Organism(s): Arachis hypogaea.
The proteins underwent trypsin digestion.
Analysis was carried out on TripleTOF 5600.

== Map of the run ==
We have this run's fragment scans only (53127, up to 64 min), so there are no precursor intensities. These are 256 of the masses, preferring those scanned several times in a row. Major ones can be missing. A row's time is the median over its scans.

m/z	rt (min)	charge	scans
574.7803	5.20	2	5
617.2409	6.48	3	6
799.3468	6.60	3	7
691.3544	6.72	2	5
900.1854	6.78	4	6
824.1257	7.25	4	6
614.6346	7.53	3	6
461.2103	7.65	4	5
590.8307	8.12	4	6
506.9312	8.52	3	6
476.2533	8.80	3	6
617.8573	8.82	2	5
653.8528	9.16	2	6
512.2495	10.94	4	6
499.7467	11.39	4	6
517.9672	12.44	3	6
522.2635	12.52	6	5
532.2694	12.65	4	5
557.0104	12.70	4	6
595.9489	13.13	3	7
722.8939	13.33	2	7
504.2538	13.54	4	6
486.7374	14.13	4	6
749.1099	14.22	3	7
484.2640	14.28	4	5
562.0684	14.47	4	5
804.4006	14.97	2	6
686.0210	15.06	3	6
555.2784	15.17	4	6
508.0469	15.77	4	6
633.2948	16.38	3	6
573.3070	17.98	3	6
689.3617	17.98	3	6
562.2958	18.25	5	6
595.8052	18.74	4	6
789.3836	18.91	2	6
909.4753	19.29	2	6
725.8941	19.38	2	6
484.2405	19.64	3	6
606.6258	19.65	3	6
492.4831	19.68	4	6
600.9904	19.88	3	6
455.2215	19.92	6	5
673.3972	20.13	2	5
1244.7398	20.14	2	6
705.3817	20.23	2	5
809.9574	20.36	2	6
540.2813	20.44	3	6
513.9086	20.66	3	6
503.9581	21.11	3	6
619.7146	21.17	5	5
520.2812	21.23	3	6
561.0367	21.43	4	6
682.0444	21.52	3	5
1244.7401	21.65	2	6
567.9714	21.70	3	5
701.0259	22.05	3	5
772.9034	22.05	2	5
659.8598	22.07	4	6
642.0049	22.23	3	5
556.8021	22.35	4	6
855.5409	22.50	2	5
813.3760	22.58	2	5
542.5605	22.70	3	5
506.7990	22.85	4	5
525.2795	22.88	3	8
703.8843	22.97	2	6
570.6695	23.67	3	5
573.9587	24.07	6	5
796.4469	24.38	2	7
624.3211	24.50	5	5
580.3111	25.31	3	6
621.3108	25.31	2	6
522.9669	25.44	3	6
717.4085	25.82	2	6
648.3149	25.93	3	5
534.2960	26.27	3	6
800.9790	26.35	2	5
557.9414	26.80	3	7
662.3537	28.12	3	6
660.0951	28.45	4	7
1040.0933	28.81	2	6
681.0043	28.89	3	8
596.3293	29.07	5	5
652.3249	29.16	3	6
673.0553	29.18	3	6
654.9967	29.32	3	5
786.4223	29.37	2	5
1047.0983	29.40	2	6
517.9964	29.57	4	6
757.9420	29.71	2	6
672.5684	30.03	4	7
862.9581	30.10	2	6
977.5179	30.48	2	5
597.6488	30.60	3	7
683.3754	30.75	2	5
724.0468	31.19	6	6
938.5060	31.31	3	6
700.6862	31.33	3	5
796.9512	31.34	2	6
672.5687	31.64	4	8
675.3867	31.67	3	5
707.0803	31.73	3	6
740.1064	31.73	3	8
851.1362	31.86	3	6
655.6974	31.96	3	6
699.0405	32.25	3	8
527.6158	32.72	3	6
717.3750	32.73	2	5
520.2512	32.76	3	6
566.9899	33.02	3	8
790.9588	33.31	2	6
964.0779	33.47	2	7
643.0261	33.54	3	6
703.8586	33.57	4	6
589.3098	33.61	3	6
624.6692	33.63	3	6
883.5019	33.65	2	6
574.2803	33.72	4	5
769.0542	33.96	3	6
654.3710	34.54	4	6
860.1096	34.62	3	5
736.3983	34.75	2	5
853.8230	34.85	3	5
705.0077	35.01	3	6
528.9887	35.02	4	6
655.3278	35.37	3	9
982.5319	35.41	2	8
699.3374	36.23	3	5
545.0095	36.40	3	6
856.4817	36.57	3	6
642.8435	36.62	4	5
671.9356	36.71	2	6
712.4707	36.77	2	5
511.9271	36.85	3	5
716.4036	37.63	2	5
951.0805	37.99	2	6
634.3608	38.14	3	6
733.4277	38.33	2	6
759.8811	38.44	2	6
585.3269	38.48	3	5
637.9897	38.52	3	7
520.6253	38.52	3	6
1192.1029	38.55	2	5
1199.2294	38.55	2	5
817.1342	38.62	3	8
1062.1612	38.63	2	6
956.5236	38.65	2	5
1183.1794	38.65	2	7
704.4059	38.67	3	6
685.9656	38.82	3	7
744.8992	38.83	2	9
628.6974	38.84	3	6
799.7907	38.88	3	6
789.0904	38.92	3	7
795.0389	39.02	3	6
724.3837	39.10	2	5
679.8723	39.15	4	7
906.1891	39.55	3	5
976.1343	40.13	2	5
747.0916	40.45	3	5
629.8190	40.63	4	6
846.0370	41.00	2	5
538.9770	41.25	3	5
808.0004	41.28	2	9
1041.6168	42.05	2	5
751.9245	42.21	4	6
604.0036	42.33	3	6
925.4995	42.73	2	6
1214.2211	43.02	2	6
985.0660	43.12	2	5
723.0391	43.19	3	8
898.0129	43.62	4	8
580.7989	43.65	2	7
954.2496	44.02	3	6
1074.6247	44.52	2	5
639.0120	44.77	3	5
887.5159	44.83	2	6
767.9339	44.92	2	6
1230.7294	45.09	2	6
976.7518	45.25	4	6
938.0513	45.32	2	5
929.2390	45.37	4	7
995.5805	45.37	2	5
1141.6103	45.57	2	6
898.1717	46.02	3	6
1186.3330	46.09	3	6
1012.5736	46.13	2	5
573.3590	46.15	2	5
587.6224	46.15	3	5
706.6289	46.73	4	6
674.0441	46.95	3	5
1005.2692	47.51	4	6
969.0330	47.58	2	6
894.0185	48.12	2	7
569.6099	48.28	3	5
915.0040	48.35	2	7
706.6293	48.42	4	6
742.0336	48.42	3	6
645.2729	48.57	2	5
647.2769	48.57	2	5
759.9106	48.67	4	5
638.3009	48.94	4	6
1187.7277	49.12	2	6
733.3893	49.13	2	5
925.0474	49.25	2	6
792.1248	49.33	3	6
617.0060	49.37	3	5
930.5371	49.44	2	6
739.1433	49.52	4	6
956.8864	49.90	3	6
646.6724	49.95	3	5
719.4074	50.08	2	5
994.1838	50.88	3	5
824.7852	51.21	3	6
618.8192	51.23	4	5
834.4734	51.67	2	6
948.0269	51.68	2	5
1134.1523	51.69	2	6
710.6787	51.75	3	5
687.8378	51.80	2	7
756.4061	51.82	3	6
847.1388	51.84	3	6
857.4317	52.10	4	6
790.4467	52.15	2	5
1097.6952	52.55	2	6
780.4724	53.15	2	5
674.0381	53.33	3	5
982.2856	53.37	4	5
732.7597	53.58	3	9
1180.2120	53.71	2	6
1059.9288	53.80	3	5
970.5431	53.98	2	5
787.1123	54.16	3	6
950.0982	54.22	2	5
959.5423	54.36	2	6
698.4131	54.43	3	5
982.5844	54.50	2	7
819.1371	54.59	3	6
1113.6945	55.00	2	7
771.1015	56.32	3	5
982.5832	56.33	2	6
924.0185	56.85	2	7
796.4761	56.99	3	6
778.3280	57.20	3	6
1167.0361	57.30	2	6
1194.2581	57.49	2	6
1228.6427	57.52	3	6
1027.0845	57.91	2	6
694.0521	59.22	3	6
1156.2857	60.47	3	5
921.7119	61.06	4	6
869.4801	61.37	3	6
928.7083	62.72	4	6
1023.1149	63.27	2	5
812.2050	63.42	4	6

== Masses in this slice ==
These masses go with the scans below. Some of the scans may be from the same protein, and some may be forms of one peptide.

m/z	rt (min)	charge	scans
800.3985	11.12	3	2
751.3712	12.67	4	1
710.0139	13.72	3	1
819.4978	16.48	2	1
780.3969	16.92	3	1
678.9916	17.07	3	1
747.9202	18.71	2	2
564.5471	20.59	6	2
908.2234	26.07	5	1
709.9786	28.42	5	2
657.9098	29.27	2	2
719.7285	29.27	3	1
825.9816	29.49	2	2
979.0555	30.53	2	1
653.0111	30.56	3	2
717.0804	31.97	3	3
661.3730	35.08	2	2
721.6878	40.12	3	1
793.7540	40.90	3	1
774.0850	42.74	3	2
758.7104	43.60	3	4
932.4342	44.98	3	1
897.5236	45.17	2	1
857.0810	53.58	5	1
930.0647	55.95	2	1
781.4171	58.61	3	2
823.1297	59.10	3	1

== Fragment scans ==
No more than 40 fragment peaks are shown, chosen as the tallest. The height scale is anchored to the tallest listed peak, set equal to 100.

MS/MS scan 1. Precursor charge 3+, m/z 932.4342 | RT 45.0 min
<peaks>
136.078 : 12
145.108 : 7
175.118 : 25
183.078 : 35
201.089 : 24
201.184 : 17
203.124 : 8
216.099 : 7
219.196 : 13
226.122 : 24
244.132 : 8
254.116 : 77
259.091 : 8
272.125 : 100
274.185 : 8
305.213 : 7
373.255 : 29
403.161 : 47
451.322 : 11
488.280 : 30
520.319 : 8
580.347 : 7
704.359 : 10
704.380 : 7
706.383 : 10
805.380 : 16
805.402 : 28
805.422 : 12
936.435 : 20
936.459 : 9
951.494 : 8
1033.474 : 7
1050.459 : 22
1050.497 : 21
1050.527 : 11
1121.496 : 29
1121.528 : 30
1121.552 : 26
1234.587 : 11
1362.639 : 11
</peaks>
Peptide matches: {"(ac)-ASAMVEDTNLEDDQLANMTTDDVVR": "confident, 99%"}
Fragment matches: 272.13: b3, 254.12: b3-H2O, 403.16: b4, 183.08: b2-H2O, 1121.53: y10, 488.28: y4, 373.26: y3, 805.40: y7, 175.12: y1, 201.09: b2, 1050.50: y9, 936.44: y8, 1234.59: y11, 704.36: y6, 274.19: y2, 244.13: a3, 1033.47: y9-NH3, 216.10: internal TN

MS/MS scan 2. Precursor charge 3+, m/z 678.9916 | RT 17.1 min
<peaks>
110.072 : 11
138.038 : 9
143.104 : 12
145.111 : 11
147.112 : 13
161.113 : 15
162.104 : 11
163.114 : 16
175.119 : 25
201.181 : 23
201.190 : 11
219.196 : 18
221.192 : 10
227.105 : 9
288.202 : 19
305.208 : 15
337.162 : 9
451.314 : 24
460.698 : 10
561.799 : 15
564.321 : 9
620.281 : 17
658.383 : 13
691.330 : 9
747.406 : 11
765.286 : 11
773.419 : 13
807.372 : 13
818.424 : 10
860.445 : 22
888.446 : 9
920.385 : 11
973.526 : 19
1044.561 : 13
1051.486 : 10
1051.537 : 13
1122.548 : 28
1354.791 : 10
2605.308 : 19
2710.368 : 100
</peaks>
Peptide matches: {"HQAPADANDAALSDLQLER": "tentative, 50%", "HQAPADANDAAISDLQLER": "tentative, 50%"}
I/L variants: identical fragment masses.
Fragment matches (first sequence): 175.12: y1, 860.45: y7, 973.53: y8, 620.28: b6, 658.38: y5, 1044.56: y9, 773.42: y6, 110.07: H immonium, 920.39: b9, 460.70: b9++, 337.16: b3

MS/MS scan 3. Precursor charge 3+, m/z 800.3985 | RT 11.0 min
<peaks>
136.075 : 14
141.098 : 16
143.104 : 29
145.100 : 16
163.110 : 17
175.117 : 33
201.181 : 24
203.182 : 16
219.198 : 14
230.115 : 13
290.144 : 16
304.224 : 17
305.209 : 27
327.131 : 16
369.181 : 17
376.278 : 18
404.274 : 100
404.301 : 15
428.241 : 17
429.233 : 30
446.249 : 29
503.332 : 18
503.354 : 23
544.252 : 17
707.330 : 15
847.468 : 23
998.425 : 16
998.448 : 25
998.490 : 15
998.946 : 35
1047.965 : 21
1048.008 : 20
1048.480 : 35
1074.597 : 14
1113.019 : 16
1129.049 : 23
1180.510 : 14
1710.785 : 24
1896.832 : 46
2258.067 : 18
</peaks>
Peptide matches: {"(itraq8)-VVGETGLNQENTEYDRDR": "fairly confident, 90%"}
Fragment matches: 404.27: b1, 1896.83: y16, 998.95: y17++ M+1, 175.12: y1, 446.25: y3, 305.21: whole tag, 998.45: y17++, 1710.79: y14, 503.35: b2, 847.47: b6, 376.28: a1, 428.24: y3-H2O, 544.25: y4-NH3, 1113.02: b17++, 290.14: y2, 136.08: Y immonium, 1074.60: b8

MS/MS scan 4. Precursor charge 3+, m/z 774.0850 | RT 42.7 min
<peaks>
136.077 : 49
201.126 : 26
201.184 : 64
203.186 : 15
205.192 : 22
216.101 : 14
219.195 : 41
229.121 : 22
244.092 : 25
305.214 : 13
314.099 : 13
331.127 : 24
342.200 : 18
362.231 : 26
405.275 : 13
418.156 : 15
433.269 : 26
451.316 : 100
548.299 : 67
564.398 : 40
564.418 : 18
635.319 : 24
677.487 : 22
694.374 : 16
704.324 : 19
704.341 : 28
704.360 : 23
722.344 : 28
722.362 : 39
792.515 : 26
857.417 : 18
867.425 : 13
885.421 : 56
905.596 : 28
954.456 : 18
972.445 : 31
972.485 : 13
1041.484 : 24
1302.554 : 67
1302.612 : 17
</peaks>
Peptide matches: {"(itraq8)-GADSSYSSQDILDLLK(itraq8)": "confident, 99%"}
Fragment matches: 451.32: y1, 548.30: b3, 1302.55: b10, 885.42: b6, 136.08: Y immonium, 564.40: y2, 722.36: b5, 972.45: b7, 905.60: y5, 362.23: b1, 792.52: y4, 433.27: b2, 244.09: internal QD, 635.32: b4, 1041.48: b8-H2O, 704.36: b5-H2O, 677.49: y3, 954.46: b7-H2O, 342.20: internal DIL, 418.16: internal SSQD, 867.43: b6-H2O, 405.28: a2

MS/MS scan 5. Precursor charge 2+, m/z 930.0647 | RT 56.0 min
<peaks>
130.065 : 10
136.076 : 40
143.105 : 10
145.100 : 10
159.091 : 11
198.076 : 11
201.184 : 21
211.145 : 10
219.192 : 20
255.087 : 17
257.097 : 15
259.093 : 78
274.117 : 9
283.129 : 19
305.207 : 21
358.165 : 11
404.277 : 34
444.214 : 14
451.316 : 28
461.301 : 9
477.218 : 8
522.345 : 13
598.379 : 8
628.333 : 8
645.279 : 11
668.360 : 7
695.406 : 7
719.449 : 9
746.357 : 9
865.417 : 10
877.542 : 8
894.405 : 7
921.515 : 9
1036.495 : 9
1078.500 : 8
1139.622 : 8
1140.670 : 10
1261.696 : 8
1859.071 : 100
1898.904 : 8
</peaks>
Peptide matches: {"(itraq8)-VTTLLENWFK(itraq8)": "fairly confident, 90%"}
Fragment matches: 1859.07: precursor, 404.28: b1, 451.32: y1, 305.21: whole tag, 159.09: W immonium, 719.45: b4, 921.52: precursor-NH3++, 598.38: y2, 1261.70: b8

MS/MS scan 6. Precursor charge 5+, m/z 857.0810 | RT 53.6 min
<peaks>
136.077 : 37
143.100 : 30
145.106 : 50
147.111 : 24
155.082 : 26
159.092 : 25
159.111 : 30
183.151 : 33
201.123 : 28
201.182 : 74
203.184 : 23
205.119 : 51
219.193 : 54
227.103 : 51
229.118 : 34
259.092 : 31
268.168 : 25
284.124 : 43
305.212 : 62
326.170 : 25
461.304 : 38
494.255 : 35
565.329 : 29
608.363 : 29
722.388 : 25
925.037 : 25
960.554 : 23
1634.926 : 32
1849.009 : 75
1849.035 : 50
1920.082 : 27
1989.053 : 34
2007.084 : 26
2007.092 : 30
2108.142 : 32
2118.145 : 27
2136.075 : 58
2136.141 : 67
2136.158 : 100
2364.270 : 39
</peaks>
Peptide matches: {"(itraq8)-WK(itraq8)PSRLEEVDASEVEAVFK(itraq8)PLGPEVEELSV": "tentative, 60%"}
Fragment matches: 2136.16: b13, 305.21: whole tag, 205.12: y2, 1849.04: b10, 284.12: internal GPE, 2364.27: b15, 1634.93: b8, 2007.09: b12, 1920.08: b11, 2118.15: b13-H2O, 925.04: b10++, 326.17: internal PEV, 159.09: W immonium, 268.17: internal PLG, 960.55: b11++

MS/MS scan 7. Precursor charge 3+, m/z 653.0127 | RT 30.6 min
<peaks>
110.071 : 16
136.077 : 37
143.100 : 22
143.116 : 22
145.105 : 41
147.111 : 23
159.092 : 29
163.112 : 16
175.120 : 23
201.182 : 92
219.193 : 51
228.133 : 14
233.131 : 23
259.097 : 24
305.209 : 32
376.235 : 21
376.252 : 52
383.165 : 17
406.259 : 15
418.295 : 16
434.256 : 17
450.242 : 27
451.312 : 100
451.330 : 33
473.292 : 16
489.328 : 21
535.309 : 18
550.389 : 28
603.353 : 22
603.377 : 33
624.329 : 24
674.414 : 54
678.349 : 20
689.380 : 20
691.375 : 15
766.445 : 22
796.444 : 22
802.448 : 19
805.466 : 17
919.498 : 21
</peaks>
Peptide matches: {"(itraq8)-ALNAMNLEMDVK(itraq8)": "confident, 99%"}
Fragment matches: 451.31: y1, 674.41: b4, 376.25: b1, 603.38: b3, 550.39: y2, 796.44: y4, 919.50: b6, 489.33: b2, 805.47: b5

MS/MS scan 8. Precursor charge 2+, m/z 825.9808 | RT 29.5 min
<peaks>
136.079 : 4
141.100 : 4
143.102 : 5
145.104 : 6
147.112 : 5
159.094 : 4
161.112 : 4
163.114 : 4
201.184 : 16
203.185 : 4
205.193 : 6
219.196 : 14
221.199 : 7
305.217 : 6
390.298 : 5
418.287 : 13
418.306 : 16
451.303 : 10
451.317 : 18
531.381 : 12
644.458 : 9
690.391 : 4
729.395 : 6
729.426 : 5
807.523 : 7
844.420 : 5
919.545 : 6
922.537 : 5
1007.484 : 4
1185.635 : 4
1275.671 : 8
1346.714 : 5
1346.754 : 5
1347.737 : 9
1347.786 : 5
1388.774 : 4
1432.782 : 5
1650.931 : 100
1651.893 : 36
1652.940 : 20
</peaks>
Peptide matches: {"(itraq8)-LLLYDYDK(itraq8)": "confident, 99%"}
Fragment matches: 1650.93: precursor, 451.32: y1, 418.29: b1, 531.38: b2, 644.46: b3, 807.52: b4, 729.40: y3, 390.30: a1, 922.54: b5, 844.42: y4, 1007.48: y5

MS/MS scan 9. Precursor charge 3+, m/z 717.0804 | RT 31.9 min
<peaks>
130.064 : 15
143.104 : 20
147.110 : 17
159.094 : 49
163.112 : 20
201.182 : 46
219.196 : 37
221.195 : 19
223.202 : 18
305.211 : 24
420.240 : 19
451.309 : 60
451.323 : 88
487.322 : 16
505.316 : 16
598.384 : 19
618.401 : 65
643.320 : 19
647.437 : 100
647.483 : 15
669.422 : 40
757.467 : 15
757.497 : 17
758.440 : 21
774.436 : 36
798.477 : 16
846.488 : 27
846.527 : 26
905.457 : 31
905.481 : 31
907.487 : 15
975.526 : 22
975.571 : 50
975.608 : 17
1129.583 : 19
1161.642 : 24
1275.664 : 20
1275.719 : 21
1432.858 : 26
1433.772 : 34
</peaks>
Peptide matches: {"(itraq8)-TVLVEEWNVQPVK(itraq8)": "confident, 99%"}
Fragment matches: 647.44: y3, 451.32: y1, 618.40: b3, 975.57: b6, 159.09: W immonium, 846.53: b5, 1161.64: b7, 305.21: whole tag, 1275.66: b8, 487.32: b2-H2O

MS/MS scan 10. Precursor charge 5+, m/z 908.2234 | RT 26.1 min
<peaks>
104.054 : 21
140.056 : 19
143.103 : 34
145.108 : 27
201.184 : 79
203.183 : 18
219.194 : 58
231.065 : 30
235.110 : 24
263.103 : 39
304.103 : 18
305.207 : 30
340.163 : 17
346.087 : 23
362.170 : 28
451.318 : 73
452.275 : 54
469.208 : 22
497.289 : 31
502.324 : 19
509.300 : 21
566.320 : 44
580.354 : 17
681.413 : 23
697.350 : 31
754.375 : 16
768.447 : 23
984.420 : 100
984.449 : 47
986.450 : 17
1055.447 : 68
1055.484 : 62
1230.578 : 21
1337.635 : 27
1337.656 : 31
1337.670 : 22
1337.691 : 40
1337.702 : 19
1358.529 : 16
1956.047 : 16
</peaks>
Peptide matches: {"(itraq8)-FGGMGDDAMGDFDDDDDDEQEVSK(itraq8)PGGQETSTEK(itraq8)": "fairly confident, 90%"}
Fragment matches: 451.32: y1, 1055.48: b8, 452.28: b1, 984.45: b7, 566.32: b3, 1337.69: y10, 346.09: internal DDD, 768.45: y4, 681.41: y3, 509.30: b2, 104.05: M immonium, 580.35: y2, 340.16: internal PGGQ, 754.38: b5

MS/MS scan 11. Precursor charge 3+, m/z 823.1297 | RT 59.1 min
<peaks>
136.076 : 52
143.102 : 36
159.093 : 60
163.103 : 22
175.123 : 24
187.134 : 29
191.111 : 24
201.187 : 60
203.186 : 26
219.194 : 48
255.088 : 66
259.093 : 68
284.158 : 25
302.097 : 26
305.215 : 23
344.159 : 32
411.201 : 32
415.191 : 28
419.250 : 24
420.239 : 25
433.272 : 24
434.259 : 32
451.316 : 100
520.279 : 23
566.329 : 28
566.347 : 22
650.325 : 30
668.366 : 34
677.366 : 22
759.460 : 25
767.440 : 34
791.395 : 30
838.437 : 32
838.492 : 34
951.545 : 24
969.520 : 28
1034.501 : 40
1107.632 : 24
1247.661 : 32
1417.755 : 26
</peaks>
Peptide matches: {"(itraq8)-EFSVAIVGIGGVGSVAAEMLTR": "fairly confident, 90%"}
Fragment matches: 767.44: b4, 668.37: b3, 434.26: b1, 1247.66: y13, 791.40: y7, 1417.76: y15, 175.12: y1, 951.55: b6, 1107.63: b8, 305.22: whole tag

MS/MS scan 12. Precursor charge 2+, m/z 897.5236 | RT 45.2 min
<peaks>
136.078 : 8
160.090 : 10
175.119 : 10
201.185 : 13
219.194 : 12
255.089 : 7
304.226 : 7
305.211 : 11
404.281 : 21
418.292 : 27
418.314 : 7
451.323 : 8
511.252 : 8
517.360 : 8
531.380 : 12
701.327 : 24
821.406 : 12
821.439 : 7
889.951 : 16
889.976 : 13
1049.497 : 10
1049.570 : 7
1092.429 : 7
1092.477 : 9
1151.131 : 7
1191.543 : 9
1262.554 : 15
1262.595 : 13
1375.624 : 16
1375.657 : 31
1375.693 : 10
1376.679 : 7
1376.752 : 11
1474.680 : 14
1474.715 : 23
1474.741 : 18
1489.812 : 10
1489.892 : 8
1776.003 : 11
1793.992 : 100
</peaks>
Peptide matches: {"(itraq8)-LLTLLDTGSTQATR": "leaning, 70%"}
Fragment matches: 418.29: b1, 821.41: y8, 531.38: b2, 305.21: whole tag, 1376.75: y13, 175.12: y1

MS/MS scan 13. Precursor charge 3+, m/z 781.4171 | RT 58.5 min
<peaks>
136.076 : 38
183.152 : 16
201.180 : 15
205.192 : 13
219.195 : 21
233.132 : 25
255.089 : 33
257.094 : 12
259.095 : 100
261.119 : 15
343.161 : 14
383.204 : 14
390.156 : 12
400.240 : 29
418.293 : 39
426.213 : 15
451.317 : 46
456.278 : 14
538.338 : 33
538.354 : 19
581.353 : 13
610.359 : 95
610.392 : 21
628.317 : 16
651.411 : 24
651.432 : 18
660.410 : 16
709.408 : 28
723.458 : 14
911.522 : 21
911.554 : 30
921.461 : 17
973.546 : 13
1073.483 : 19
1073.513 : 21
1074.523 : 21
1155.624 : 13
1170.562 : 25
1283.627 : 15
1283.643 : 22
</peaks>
Peptide matches: {"(itraq8)-IYQLMDSVDSYIPIPQR": "fairly confident, 90%"}
Fragment matches: 610.36: y5, 418.29: b1, 136.08: Y immonium, 709.41: b3, 383.20: y3-NH3, 723.46: y6, 973.55: y8, 1155.62: b7, 581.35: b2

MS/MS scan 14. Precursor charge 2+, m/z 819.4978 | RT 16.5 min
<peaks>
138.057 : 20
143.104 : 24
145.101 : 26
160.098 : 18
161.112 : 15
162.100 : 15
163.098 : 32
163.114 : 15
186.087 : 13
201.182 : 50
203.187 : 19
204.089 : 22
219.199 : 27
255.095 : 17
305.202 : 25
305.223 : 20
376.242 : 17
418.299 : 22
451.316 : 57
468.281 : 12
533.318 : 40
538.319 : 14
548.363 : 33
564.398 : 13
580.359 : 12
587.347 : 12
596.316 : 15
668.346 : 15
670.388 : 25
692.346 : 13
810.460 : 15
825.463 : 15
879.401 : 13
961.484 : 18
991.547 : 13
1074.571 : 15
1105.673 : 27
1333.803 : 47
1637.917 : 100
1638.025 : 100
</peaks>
Peptide matches: {"(itraq8)-LDHYQILK(itraq8)": "fairly confident, 95%"}
Fragment matches: 451.32: y1, 533.32: b2, 1105.67: y6, 670.39: b3, 418.30: b1, 1074.57: b6, 564.40: y2

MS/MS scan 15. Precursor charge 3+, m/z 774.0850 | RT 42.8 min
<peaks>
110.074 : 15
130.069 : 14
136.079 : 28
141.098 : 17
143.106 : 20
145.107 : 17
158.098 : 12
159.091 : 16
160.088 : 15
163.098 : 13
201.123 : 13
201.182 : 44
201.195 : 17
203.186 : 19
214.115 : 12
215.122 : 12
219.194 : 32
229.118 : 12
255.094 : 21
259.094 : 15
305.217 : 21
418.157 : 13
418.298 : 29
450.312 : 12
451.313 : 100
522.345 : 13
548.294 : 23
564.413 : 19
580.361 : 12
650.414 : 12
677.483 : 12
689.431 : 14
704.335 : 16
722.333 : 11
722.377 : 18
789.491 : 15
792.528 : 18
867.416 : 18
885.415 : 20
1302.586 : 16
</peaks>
The same precursor as scan 4 and at about the same time. Recurring here: scan 4's b3, b6, y1, y3 and y4.
Peptide matches: {"(itraq8)-GADSSYSSQDILDLLK(itraq8)": "fairly confident, 90%"}
Fragment matches: 451.31: y1, 548.29: b3, 885.42: b6, 564.41: y2, 867.42: b6-H2O, 792.53: y4, 1302.59: b10, 418.16: internal SSQD, 677.48: y3

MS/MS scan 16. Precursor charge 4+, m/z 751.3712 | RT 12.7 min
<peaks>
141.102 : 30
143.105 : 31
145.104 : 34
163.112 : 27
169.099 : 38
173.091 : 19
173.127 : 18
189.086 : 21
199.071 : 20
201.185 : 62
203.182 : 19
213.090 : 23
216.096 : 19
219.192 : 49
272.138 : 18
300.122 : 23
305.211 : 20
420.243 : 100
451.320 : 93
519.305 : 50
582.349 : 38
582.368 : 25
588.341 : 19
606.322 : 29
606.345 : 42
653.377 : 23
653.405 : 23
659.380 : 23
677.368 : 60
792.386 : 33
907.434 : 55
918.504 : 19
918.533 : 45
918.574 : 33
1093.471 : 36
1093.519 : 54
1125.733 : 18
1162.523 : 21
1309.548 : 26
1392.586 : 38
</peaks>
Peptide matches: {"(itraq8)-DVSAN(deam)DGESETVTATSQSPAPAMK(itraq8)": "leaning, 80%"}
Fragment matches: 420.24: b1, 451.32: y1, 677.37: b4, 907.43: b6, 519.31: b2, 918.53: y6, 606.35: b3, 1392.59: b11-H2O, 169.10: internal PA, 141.10: internal PA-CO, 1309.55: b10, 582.37: y2, 653.41: y3, 189.09: internal TS, 1162.52: b9-H2O

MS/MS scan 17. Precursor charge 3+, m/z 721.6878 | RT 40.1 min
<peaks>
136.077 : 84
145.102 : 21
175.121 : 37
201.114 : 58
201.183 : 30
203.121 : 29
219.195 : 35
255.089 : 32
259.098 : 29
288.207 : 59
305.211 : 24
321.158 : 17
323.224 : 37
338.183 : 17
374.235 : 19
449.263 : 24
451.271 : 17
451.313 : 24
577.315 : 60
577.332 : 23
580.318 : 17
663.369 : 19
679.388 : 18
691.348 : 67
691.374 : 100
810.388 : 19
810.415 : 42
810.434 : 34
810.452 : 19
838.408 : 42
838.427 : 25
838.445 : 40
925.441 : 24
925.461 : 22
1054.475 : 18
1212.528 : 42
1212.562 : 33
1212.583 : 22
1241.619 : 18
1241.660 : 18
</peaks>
Peptide matches: {"(itraq8)-SGQNFLSAEDMVELYR": "confident, 99%"}
Fragment matches: 691.37: b4, 136.08: Y immonium, 810.42: y6, 838.45: b5, 175.12: y1, 1212.56: y10, 449.26: b2, 925.44: y7, 577.33: b3, 810.45: a5, 1054.48: y8, 679.39: y5, 321.16: y2-NH3, 338.18: y2, 451.27: y3, 580.32: y4

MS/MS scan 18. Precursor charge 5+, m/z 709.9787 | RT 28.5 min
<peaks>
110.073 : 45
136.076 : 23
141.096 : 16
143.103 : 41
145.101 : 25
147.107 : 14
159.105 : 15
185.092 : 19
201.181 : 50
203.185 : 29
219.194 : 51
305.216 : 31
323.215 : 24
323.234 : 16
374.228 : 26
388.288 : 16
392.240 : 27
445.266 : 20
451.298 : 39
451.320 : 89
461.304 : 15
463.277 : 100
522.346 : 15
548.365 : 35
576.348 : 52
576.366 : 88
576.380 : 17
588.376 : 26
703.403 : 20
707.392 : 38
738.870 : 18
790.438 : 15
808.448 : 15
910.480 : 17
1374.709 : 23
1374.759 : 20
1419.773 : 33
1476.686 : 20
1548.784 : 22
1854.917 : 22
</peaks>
Peptide matches: {"(itraq8)-SAIMTTATTLDNTNK(itraq8)PIQDAFDHK(itraq8)": "fairly confident, 90%"}
Fragment matches: 463.28: b2, 451.32: y1, 576.37: b3, 110.07: H immonium, 548.37: a3, 392.24: b1, 588.38: y2, 1374.71: y9, 703.40: y3, 445.27: b2-H2O, 790.44: b5-H2O, 808.45: b5

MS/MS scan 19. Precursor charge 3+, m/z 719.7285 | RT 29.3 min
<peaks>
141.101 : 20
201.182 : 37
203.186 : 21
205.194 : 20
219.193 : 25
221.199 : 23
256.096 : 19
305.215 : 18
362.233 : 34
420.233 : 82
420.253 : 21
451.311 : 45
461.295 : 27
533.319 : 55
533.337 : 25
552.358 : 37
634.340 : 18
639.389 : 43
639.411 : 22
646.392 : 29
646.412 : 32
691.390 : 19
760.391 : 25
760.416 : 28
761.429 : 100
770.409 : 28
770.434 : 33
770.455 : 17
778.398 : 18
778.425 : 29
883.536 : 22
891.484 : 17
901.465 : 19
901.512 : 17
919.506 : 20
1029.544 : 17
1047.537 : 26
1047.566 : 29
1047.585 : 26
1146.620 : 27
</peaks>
Peptide matches: {"(itraq8)-DLLDGTQVQLMSTK(itraq8)": "confident, 99%"}
Fragment matches: 761.43: b4, 420.23: b1, 533.32: b2, 451.31: y1, 639.39: y3, 552.36: y2, 770.43: y4, 646.41: b3, 1047.57: b7, 1146.62: b8, 883.54: y5, 919.51: b6, 1029.54: b7-H2O

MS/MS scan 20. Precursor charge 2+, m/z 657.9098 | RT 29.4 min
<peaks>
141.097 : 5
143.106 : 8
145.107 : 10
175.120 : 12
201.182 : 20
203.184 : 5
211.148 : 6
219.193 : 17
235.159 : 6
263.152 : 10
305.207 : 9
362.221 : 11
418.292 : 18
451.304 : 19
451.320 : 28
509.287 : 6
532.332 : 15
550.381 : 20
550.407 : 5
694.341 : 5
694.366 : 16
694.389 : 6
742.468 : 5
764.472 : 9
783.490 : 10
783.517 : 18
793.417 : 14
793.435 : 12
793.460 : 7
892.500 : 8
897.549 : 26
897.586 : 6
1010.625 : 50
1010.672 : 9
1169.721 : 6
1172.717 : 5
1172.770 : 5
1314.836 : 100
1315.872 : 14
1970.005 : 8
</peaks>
Peptide matches: {"(itraq8)-LNPLLLTAR": "confident, 99%"}
Fragment matches: 1314.84: precursor, 897.55: y8, 418.29: b1, 783.52: y7, 532.33: b2, 175.12: y1, 742.47: b4

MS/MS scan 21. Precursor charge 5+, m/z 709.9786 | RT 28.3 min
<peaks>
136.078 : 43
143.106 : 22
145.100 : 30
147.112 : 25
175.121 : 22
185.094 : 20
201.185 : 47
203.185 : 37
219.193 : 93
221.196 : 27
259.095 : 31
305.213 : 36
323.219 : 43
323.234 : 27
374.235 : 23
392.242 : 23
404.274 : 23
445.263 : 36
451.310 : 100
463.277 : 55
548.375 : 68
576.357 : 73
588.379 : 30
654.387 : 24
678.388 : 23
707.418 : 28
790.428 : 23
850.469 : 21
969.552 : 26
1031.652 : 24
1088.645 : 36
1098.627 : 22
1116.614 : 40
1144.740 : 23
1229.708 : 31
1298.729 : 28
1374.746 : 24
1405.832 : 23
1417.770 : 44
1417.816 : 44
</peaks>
Same precursor as scan 18 and at about the same time. Recurring here: that scan's b1, b2, b3, y1 and y2.
Peptide matches: {"(itraq8)-SAIMTTATTLDNTNK(itraq8)PIQDAFDHK(itraq8)": "fairly confident, 90%"}
Fragment matches: 451.31: y1, 576.36: b3, 548.38: a3, 463.28: b2, 305.21: whole tag, 445.26: b2-H2O, 588.38: y2, 707.42: b4, 1374.75: y9, 392.24: b1, 790.43: b5-H2O, 850.47: y4

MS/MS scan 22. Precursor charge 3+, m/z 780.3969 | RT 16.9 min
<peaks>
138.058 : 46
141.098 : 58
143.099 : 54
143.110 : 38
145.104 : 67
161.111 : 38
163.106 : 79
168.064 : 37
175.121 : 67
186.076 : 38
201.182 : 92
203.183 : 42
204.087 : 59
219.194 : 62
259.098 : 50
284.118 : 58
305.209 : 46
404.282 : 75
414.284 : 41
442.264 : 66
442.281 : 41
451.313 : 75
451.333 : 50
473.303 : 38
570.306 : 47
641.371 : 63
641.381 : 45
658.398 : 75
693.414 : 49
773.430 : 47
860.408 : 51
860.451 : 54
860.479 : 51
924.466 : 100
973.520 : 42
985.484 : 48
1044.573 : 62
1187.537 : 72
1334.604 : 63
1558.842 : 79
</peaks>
Peptide matches: {"(itraq8)-HQAPADANDAALSDLQLER": "tentative, 50%", "(itraq8)-HQAPADANDAAISDLQLER": "tentative, 50%"}
I/L variants: identical fragment masses.
Fragment matches (first sequence): 924.47: b6, 658.40: y5, 175.12: y1, 442.26: b1, 641.37: b3, 1044.57: y9, 860.45: y7, 773.43: y6, 973.52: y8, 414.28: a1

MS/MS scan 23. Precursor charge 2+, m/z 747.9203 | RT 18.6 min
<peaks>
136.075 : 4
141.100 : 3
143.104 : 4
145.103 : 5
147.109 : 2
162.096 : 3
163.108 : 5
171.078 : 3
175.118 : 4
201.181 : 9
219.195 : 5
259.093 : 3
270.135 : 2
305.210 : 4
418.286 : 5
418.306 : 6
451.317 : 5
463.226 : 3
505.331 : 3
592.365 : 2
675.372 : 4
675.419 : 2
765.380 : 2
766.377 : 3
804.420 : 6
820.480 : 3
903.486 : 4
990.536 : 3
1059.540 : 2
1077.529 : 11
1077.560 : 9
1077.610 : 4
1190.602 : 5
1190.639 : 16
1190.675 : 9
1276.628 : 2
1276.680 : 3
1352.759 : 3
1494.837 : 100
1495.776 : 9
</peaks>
Peptide matches: {"(itraq8)-ISSVELVGSGSR": "confident, 99%"}
Fragment matches: 1494.84: precursor, 1077.56: y11, 804.42: y8, 675.37: y7, 175.12: y1, 903.49: y9, 463.23: y5, 820.48: b5, 990.54: y10, 505.33: b2, 1059.54: y11-H2O, 592.37: b3

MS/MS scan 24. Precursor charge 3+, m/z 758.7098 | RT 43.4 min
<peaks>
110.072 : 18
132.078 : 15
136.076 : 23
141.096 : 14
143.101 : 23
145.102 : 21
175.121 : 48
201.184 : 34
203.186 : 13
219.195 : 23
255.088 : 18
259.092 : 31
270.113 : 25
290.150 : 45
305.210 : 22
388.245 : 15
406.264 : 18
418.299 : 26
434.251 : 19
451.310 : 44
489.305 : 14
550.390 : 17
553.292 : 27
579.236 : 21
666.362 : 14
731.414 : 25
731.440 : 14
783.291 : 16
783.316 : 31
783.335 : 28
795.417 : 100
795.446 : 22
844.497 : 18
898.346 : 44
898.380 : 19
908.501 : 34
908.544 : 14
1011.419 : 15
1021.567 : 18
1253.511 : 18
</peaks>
Peptide matches: {"(itraq8)-TM(ox)LELLNQLDGFSSDDR": "confident, 99%"}
Fragment matches: 795.42: b4, 175.12: y1, 290.15: y2, 898.35: y8, 908.50: b5, 783.34: y7, 553.29: b2, 305.21: whole tag, 579.24: y5, 406.26: b1, 1011.42: y9

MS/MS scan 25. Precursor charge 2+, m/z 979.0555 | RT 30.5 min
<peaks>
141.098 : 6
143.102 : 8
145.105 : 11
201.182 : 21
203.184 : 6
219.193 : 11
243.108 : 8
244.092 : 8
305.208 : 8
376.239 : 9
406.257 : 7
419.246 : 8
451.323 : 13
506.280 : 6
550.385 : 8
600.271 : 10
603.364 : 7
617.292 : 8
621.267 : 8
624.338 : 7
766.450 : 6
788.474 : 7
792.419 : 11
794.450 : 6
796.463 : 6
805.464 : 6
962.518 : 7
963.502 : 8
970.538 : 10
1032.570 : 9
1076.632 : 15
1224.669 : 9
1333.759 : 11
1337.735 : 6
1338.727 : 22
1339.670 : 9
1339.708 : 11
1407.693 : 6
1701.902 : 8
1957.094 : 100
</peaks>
The same neutral mass as scan 7, at another charge and at about the same time. The peaks in common include that scan's b5, y1, y2 and y4.
Peptide matches: {"(itraq8)-ALNAMNLEMDVK(itraq8)": "fairly confident, 90%"}
Fragment matches: 1957.09: precursor, 451.32: y1, 970.54: precursor-NH3++, 1032.57: b7, 550.39: y2, 1407.69: b10, 805.46: b5, 796.46: y4

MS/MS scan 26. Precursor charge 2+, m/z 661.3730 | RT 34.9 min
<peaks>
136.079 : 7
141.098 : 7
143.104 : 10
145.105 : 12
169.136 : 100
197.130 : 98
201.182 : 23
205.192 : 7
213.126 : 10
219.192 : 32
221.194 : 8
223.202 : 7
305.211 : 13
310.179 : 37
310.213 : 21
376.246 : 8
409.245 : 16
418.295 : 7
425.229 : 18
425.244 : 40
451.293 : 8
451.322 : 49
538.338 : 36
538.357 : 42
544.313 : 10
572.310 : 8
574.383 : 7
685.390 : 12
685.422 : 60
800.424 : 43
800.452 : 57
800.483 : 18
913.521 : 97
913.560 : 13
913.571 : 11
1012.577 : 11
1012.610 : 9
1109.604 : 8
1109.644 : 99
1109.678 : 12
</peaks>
Peptide matches: {"(ac)-AVPVIDFSK(itraq8)": "confident, 99%"}
Fragment matches: 169.14: internal VP-CO, 1109.64: y7, 197.13: internal VP, 913.52: y5, 685.42: y3, 800.45: y4, 451.32: y1, 538.36: y2, 425.24: internal PVID, 310.18: b3, 310.21: internal PVI, 409.25: b4, 213.13: b2, 1012.61: y6, 572.31: internal PVIDF

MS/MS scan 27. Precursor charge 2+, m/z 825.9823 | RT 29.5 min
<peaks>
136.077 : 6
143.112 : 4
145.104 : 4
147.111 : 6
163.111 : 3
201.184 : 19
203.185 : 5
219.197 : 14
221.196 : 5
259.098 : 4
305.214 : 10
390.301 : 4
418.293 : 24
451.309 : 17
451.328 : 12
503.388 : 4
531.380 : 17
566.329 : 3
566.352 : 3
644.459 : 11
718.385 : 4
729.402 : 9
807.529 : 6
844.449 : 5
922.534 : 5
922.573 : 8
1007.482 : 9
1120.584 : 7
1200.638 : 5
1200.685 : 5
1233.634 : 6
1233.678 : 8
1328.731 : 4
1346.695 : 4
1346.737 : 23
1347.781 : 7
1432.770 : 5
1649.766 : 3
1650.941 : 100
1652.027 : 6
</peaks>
Same precursor as scan 8 and at about the same time. Recurring here: that scan's b1, b2, b3, b4, y3 and y5.
Peptide matches: {"(itraq8)-LLLYDYDK(itraq8)": "confident, 99%"}
Fragment matches: 418.29: b1, 531.38: b2, 644.46: b3, 305.21: whole tag, 729.40: y3, 1007.48: y5, 922.57: b5, 1233.68: y7, 1120.58: y6, 807.53: b4, 136.08: Y immonium, 1200.64: b7, 844.45: y4, 390.30: a1, 503.39: a2, 566.35: y2

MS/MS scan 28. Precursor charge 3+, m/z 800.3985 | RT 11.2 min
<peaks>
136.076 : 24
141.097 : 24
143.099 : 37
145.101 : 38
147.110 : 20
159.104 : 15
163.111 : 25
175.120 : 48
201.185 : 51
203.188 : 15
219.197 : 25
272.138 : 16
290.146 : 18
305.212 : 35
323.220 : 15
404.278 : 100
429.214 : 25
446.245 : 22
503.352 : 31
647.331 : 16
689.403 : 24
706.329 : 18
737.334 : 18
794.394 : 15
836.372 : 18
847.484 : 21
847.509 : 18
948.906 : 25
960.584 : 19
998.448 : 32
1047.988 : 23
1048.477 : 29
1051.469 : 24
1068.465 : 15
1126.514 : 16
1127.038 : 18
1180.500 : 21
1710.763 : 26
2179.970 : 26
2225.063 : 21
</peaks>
The same precursor as scan 3 and at about the same time. Recurring here: that scan's b1, b2, b6, y1, y2, y3, y14 and y17++.
Peptide matches: {"(itraq8)-VVGETGLNQENTEYDRDR": "confident, 99%"}
Fragment matches: 404.28: b1, 175.12: y1, 305.21: whole tag, 998.45: y17++, 503.35: b2, 1710.76: y14, 429.21: y3-NH3, 948.91: y16++, 136.08: Y immonium, 689.40: b4, 446.25: y3, 1180.50: y9-NH3, 847.48: b6, 2225.06: b17, 960.58: b7, 706.33: y5-H2O, 290.15: y2, 272.14: y2-H2O, 794.39: precursor-H2O+++, 1068.47: y8

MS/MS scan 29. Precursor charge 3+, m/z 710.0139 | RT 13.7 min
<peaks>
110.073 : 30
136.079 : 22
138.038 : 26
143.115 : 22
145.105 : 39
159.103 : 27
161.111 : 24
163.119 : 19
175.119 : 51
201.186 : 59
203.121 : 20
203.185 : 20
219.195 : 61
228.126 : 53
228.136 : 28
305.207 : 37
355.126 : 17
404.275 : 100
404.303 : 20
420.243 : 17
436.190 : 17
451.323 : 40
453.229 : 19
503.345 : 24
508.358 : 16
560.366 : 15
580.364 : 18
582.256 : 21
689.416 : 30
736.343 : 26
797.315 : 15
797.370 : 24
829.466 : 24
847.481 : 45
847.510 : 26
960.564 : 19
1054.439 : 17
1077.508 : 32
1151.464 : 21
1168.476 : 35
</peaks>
Compared with scan 3, this peptide measures about 271.15 Da lighter. Shared peaks include that scan's b1, b2, b6 and y1.
Peptide matches: {"(itraq8)-VVGETGLNQENTEYDR": "confident, 99%"}
Fragment matches: 404.28: b1, 175.12: y1, 847.48: b6, 1168.48: y9, 689.42: b4, 503.35: b2, 829.47: b6-H2O, 1151.46: y9-NH3, 582.26: y4, 960.56: b7, 436.19: y3-NH3, 1054.44: y8, 560.37: b3

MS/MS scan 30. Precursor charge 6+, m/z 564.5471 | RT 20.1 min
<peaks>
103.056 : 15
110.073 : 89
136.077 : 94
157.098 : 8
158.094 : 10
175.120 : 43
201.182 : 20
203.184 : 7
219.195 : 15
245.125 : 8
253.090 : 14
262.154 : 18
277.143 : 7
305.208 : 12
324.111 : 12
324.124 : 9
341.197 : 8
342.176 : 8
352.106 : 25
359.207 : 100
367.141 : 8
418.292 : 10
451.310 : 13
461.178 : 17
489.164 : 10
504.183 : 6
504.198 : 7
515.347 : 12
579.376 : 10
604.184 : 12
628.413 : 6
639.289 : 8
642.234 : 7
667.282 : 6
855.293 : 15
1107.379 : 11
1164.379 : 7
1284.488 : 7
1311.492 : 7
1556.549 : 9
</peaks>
Peptide matches: unassigned

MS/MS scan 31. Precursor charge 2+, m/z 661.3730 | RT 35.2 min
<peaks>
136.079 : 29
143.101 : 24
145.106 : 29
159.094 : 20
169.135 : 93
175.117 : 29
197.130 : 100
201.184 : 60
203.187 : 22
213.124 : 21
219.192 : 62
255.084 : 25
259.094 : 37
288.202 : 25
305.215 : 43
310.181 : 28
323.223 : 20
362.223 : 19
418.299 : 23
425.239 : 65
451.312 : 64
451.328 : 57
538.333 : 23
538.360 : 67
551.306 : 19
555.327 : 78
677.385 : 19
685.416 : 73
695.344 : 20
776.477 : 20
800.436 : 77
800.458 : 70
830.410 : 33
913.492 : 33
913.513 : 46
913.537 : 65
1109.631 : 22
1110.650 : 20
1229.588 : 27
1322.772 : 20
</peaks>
Same precursor as scan 26 and at about the same time. Recurring here: scan 26's b2, b3, y1, y2, y3, y4, y5 and y7.
Peptide matches: {"(ac)-AVPVIDFSK(itraq8)": "confident, 99%"}
Fragment matches: 555.33: y7++, 800.44: y4, 685.42: y3, 538.36: y2, 913.54: y5, 425.24: internal PVID, 451.31: y1, 310.18: b3, 1109.63: y7, 213.12: b2

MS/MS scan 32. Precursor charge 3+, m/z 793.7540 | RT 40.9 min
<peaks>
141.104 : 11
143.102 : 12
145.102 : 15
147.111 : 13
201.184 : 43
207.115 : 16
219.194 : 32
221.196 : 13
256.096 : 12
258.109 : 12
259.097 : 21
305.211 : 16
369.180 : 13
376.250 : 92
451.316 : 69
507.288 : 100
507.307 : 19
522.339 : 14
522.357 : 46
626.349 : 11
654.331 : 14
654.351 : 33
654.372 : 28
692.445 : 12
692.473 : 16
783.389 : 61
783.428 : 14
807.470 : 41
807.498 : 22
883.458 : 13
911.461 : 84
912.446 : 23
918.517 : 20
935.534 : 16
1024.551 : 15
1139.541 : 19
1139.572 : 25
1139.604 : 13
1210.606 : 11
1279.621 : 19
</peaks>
Peptide matches: {"(itraq8)-AMFEQIDASFQN(deam)GLAK(itraq8)": "fairly confident, 90%"}
Fragment matches: 507.29: b2, 376.25: b1, 911.46: b5, 451.32: y1, 783.39: b4, 522.36: y2, 654.35: b3, 1139.57: b7, 807.50: y5, 918.52: y6-NH3, 1279.62: b9-H2O, 305.21: whole tag, 935.53: y6, 692.47: y4, 1024.55: b6, 258.11: internal EQ, 1210.61: b8

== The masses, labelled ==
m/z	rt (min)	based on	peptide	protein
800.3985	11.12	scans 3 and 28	(itraq8)-VVGETGLNQENTEYDRDR	Enhancer of mRNA-decapping protein 4 WD40 repeat region domain-containing protein (A0A444ZD55)
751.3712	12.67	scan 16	(itraq8)-DVSAN(deam)DGESETVTATSQSPAPAMK(itraq8) (uncertain)	a variant or close relative of Enhancer of mRNA-decapping protein 4 WD40 repeat region domain-containing protein (A0A444ZD55), if the peptide is right
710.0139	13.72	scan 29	(itraq8)-VVGETGLNQENTEYDR	Enhancer of mRNA-decapping protein 4 WD40 repeat region domain-containing protein (A0A444ZD55)
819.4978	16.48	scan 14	(itraq8)-LDHYQILK(itraq8)	50S ribosomal protein L23, chloroplastic (A0A445DAC4)
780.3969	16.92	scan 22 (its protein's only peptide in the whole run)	(itraq8)-HQAPADANDAALSDLQLER (I or L uncertain)	Tubulin beta chain (A0A444YG88) (rests on one peptide)
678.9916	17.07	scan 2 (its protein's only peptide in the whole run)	HQAPADANDAALSDLQLER (I or L uncertain)	Tubulin beta chain (A0A444YG88) (rests on one peptide)
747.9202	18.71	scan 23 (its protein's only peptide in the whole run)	(itraq8)-ISSVELVGSGSR	Heat shock 70 kDa protein (A0A445EWY8) (rests on one peptide)
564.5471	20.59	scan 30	not assigned	-
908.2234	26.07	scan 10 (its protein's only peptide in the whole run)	(itraq8)-FGGMGDDAMGDFDDDDDDEQEVSK(itraq8)PGGQETSTEK(itraq8)	Co-chaperone protein p23 (A0A445E5M1) (rests on one peptide)
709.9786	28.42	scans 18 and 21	(itraq8)-SAIMTTATTLDNTNK(itraq8)PIQDAFDHK(itraq8)	Subtilisin-like protease (A0A444ZQU9)
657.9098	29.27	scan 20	(itraq8)-LNPLLLTAR	Subtilisin-like protease (A0A444ZQU9)
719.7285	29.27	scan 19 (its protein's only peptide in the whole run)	(itraq8)-DLLDGTQVQLMSTK(itraq8)	Uncharacterized protein (A0A445CY69) (rests on one peptide)
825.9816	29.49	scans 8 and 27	(itraq8)-LLLYDYDK(itraq8)	Ubiquitin-like modifier-activating enzyme 5 (A0A445BQT6)
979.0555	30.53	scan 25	(itraq8)-ALNAMNLEMDVK(itraq8)	3-hydroxyisobutyryl-CoA hydrolase (A0A445DXE5)
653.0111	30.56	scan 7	(itraq8)-ALNAMNLEMDVK(itraq8)	3-hydroxyisobutyryl-CoA hydrolase (A0A445DXE5)
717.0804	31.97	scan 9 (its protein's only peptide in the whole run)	(itraq8)-TVLVEEWNVQPVK(itraq8)	protein-serine/threonine phosphatase (A0A445DP98) (rests on one peptide)
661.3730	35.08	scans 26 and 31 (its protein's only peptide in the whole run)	(ac)-AVPVIDFSK(itraq8)	aminocyclopropanecarboxylate oxidase (A0A445CAG0) (rests on one peptide)
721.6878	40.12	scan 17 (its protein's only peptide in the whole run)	(itraq8)-SGQNFLSAEDMVELYR	phosphopyruvate hydratase (A0A445C2U0) (rests on one peptide)
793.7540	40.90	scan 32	(itraq8)-AMFEQIDASFQN(deam)GLAK(itraq8)	Enhancer of mRNA-decapping protein 4 WD40 repeat region domain-containing protein (A0A444ZD55)
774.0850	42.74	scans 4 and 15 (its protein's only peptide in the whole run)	(itraq8)-GADSSYSSQDILDLLK(itraq8)	DNA replication licensing factor MCM3 (A0A445DM54) (rests on one peptide)
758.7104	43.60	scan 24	(itraq8)-TM(ox)LELLNQLDGFSSDDR	AAA+ ATPase domain-containing protein (A0A444YJW3)
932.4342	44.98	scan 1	(ac)-ASAMVEDTNLEDDQLANMTTDDVVR	a variant or close relative of AAA+ ATPase domain-containing protein (A0A444YJW3)
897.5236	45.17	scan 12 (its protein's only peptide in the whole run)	(itraq8)-LLTLLDTGSTQATR (uncertain)	TATA-binding protein-associated factor BTAF1 (A0A445E1F4), if the peptide is right (rests on one peptide)
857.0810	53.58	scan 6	(itraq8)-WK(itraq8)PSRLEEVDASEVEAVFK(itraq8)PLGPEVEELSV (uncertain)	3-hydroxyisobutyryl-CoA hydrolase (A0A445DXE5), if the peptide is right
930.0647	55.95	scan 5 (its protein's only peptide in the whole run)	(itraq8)-VTTLLENWFK(itraq8)	Acetyltransferase (A0A445C5Q5) (rests on one peptide)
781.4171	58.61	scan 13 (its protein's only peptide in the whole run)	(itraq8)-IYQLMDSVDSYIPIPQR	Elongation factor Tu (A0A445AB33) (rests on one peptide)
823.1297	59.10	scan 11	(itraq8)-EFSVAIVGIGGVGSVAAEMLTR	Ubiquitin-like modifier-activating enzyme 5 (A0A445BQT6)

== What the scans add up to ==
- Scans 1 and 24: 2 peptides of AAA+ ATPase domain-containing protein (Ahy_B06g081011, A0A444YJW3) or of its close relatives.
- Scans 3, 28, 29 and 32: 3 peptides of Enhancer of mRNA-decapping protein 4 WD40 repeat region domain-containing protein (Ahy_B04g069650, A0A444ZD55). These scans cover residues 919-936 and 1260-1275 of its 1487 residues. Scan 16 may belong here too.
- Scans 8, 11 and 27: 2 peptides of Ubiquitin-like modifier-activating enzyme 5 (Ahy_A09g046722, A0A445BQT6). These scans cover residues 85-106 and 112-119 of its 427 residues.
- Scans 18, 20 and 21: 2 peptides of Subtilisin-like protease (Ahy_B04g073491, A0A444ZQU9). These scans cover residues 224-232 and 624-647 of its 810 residues.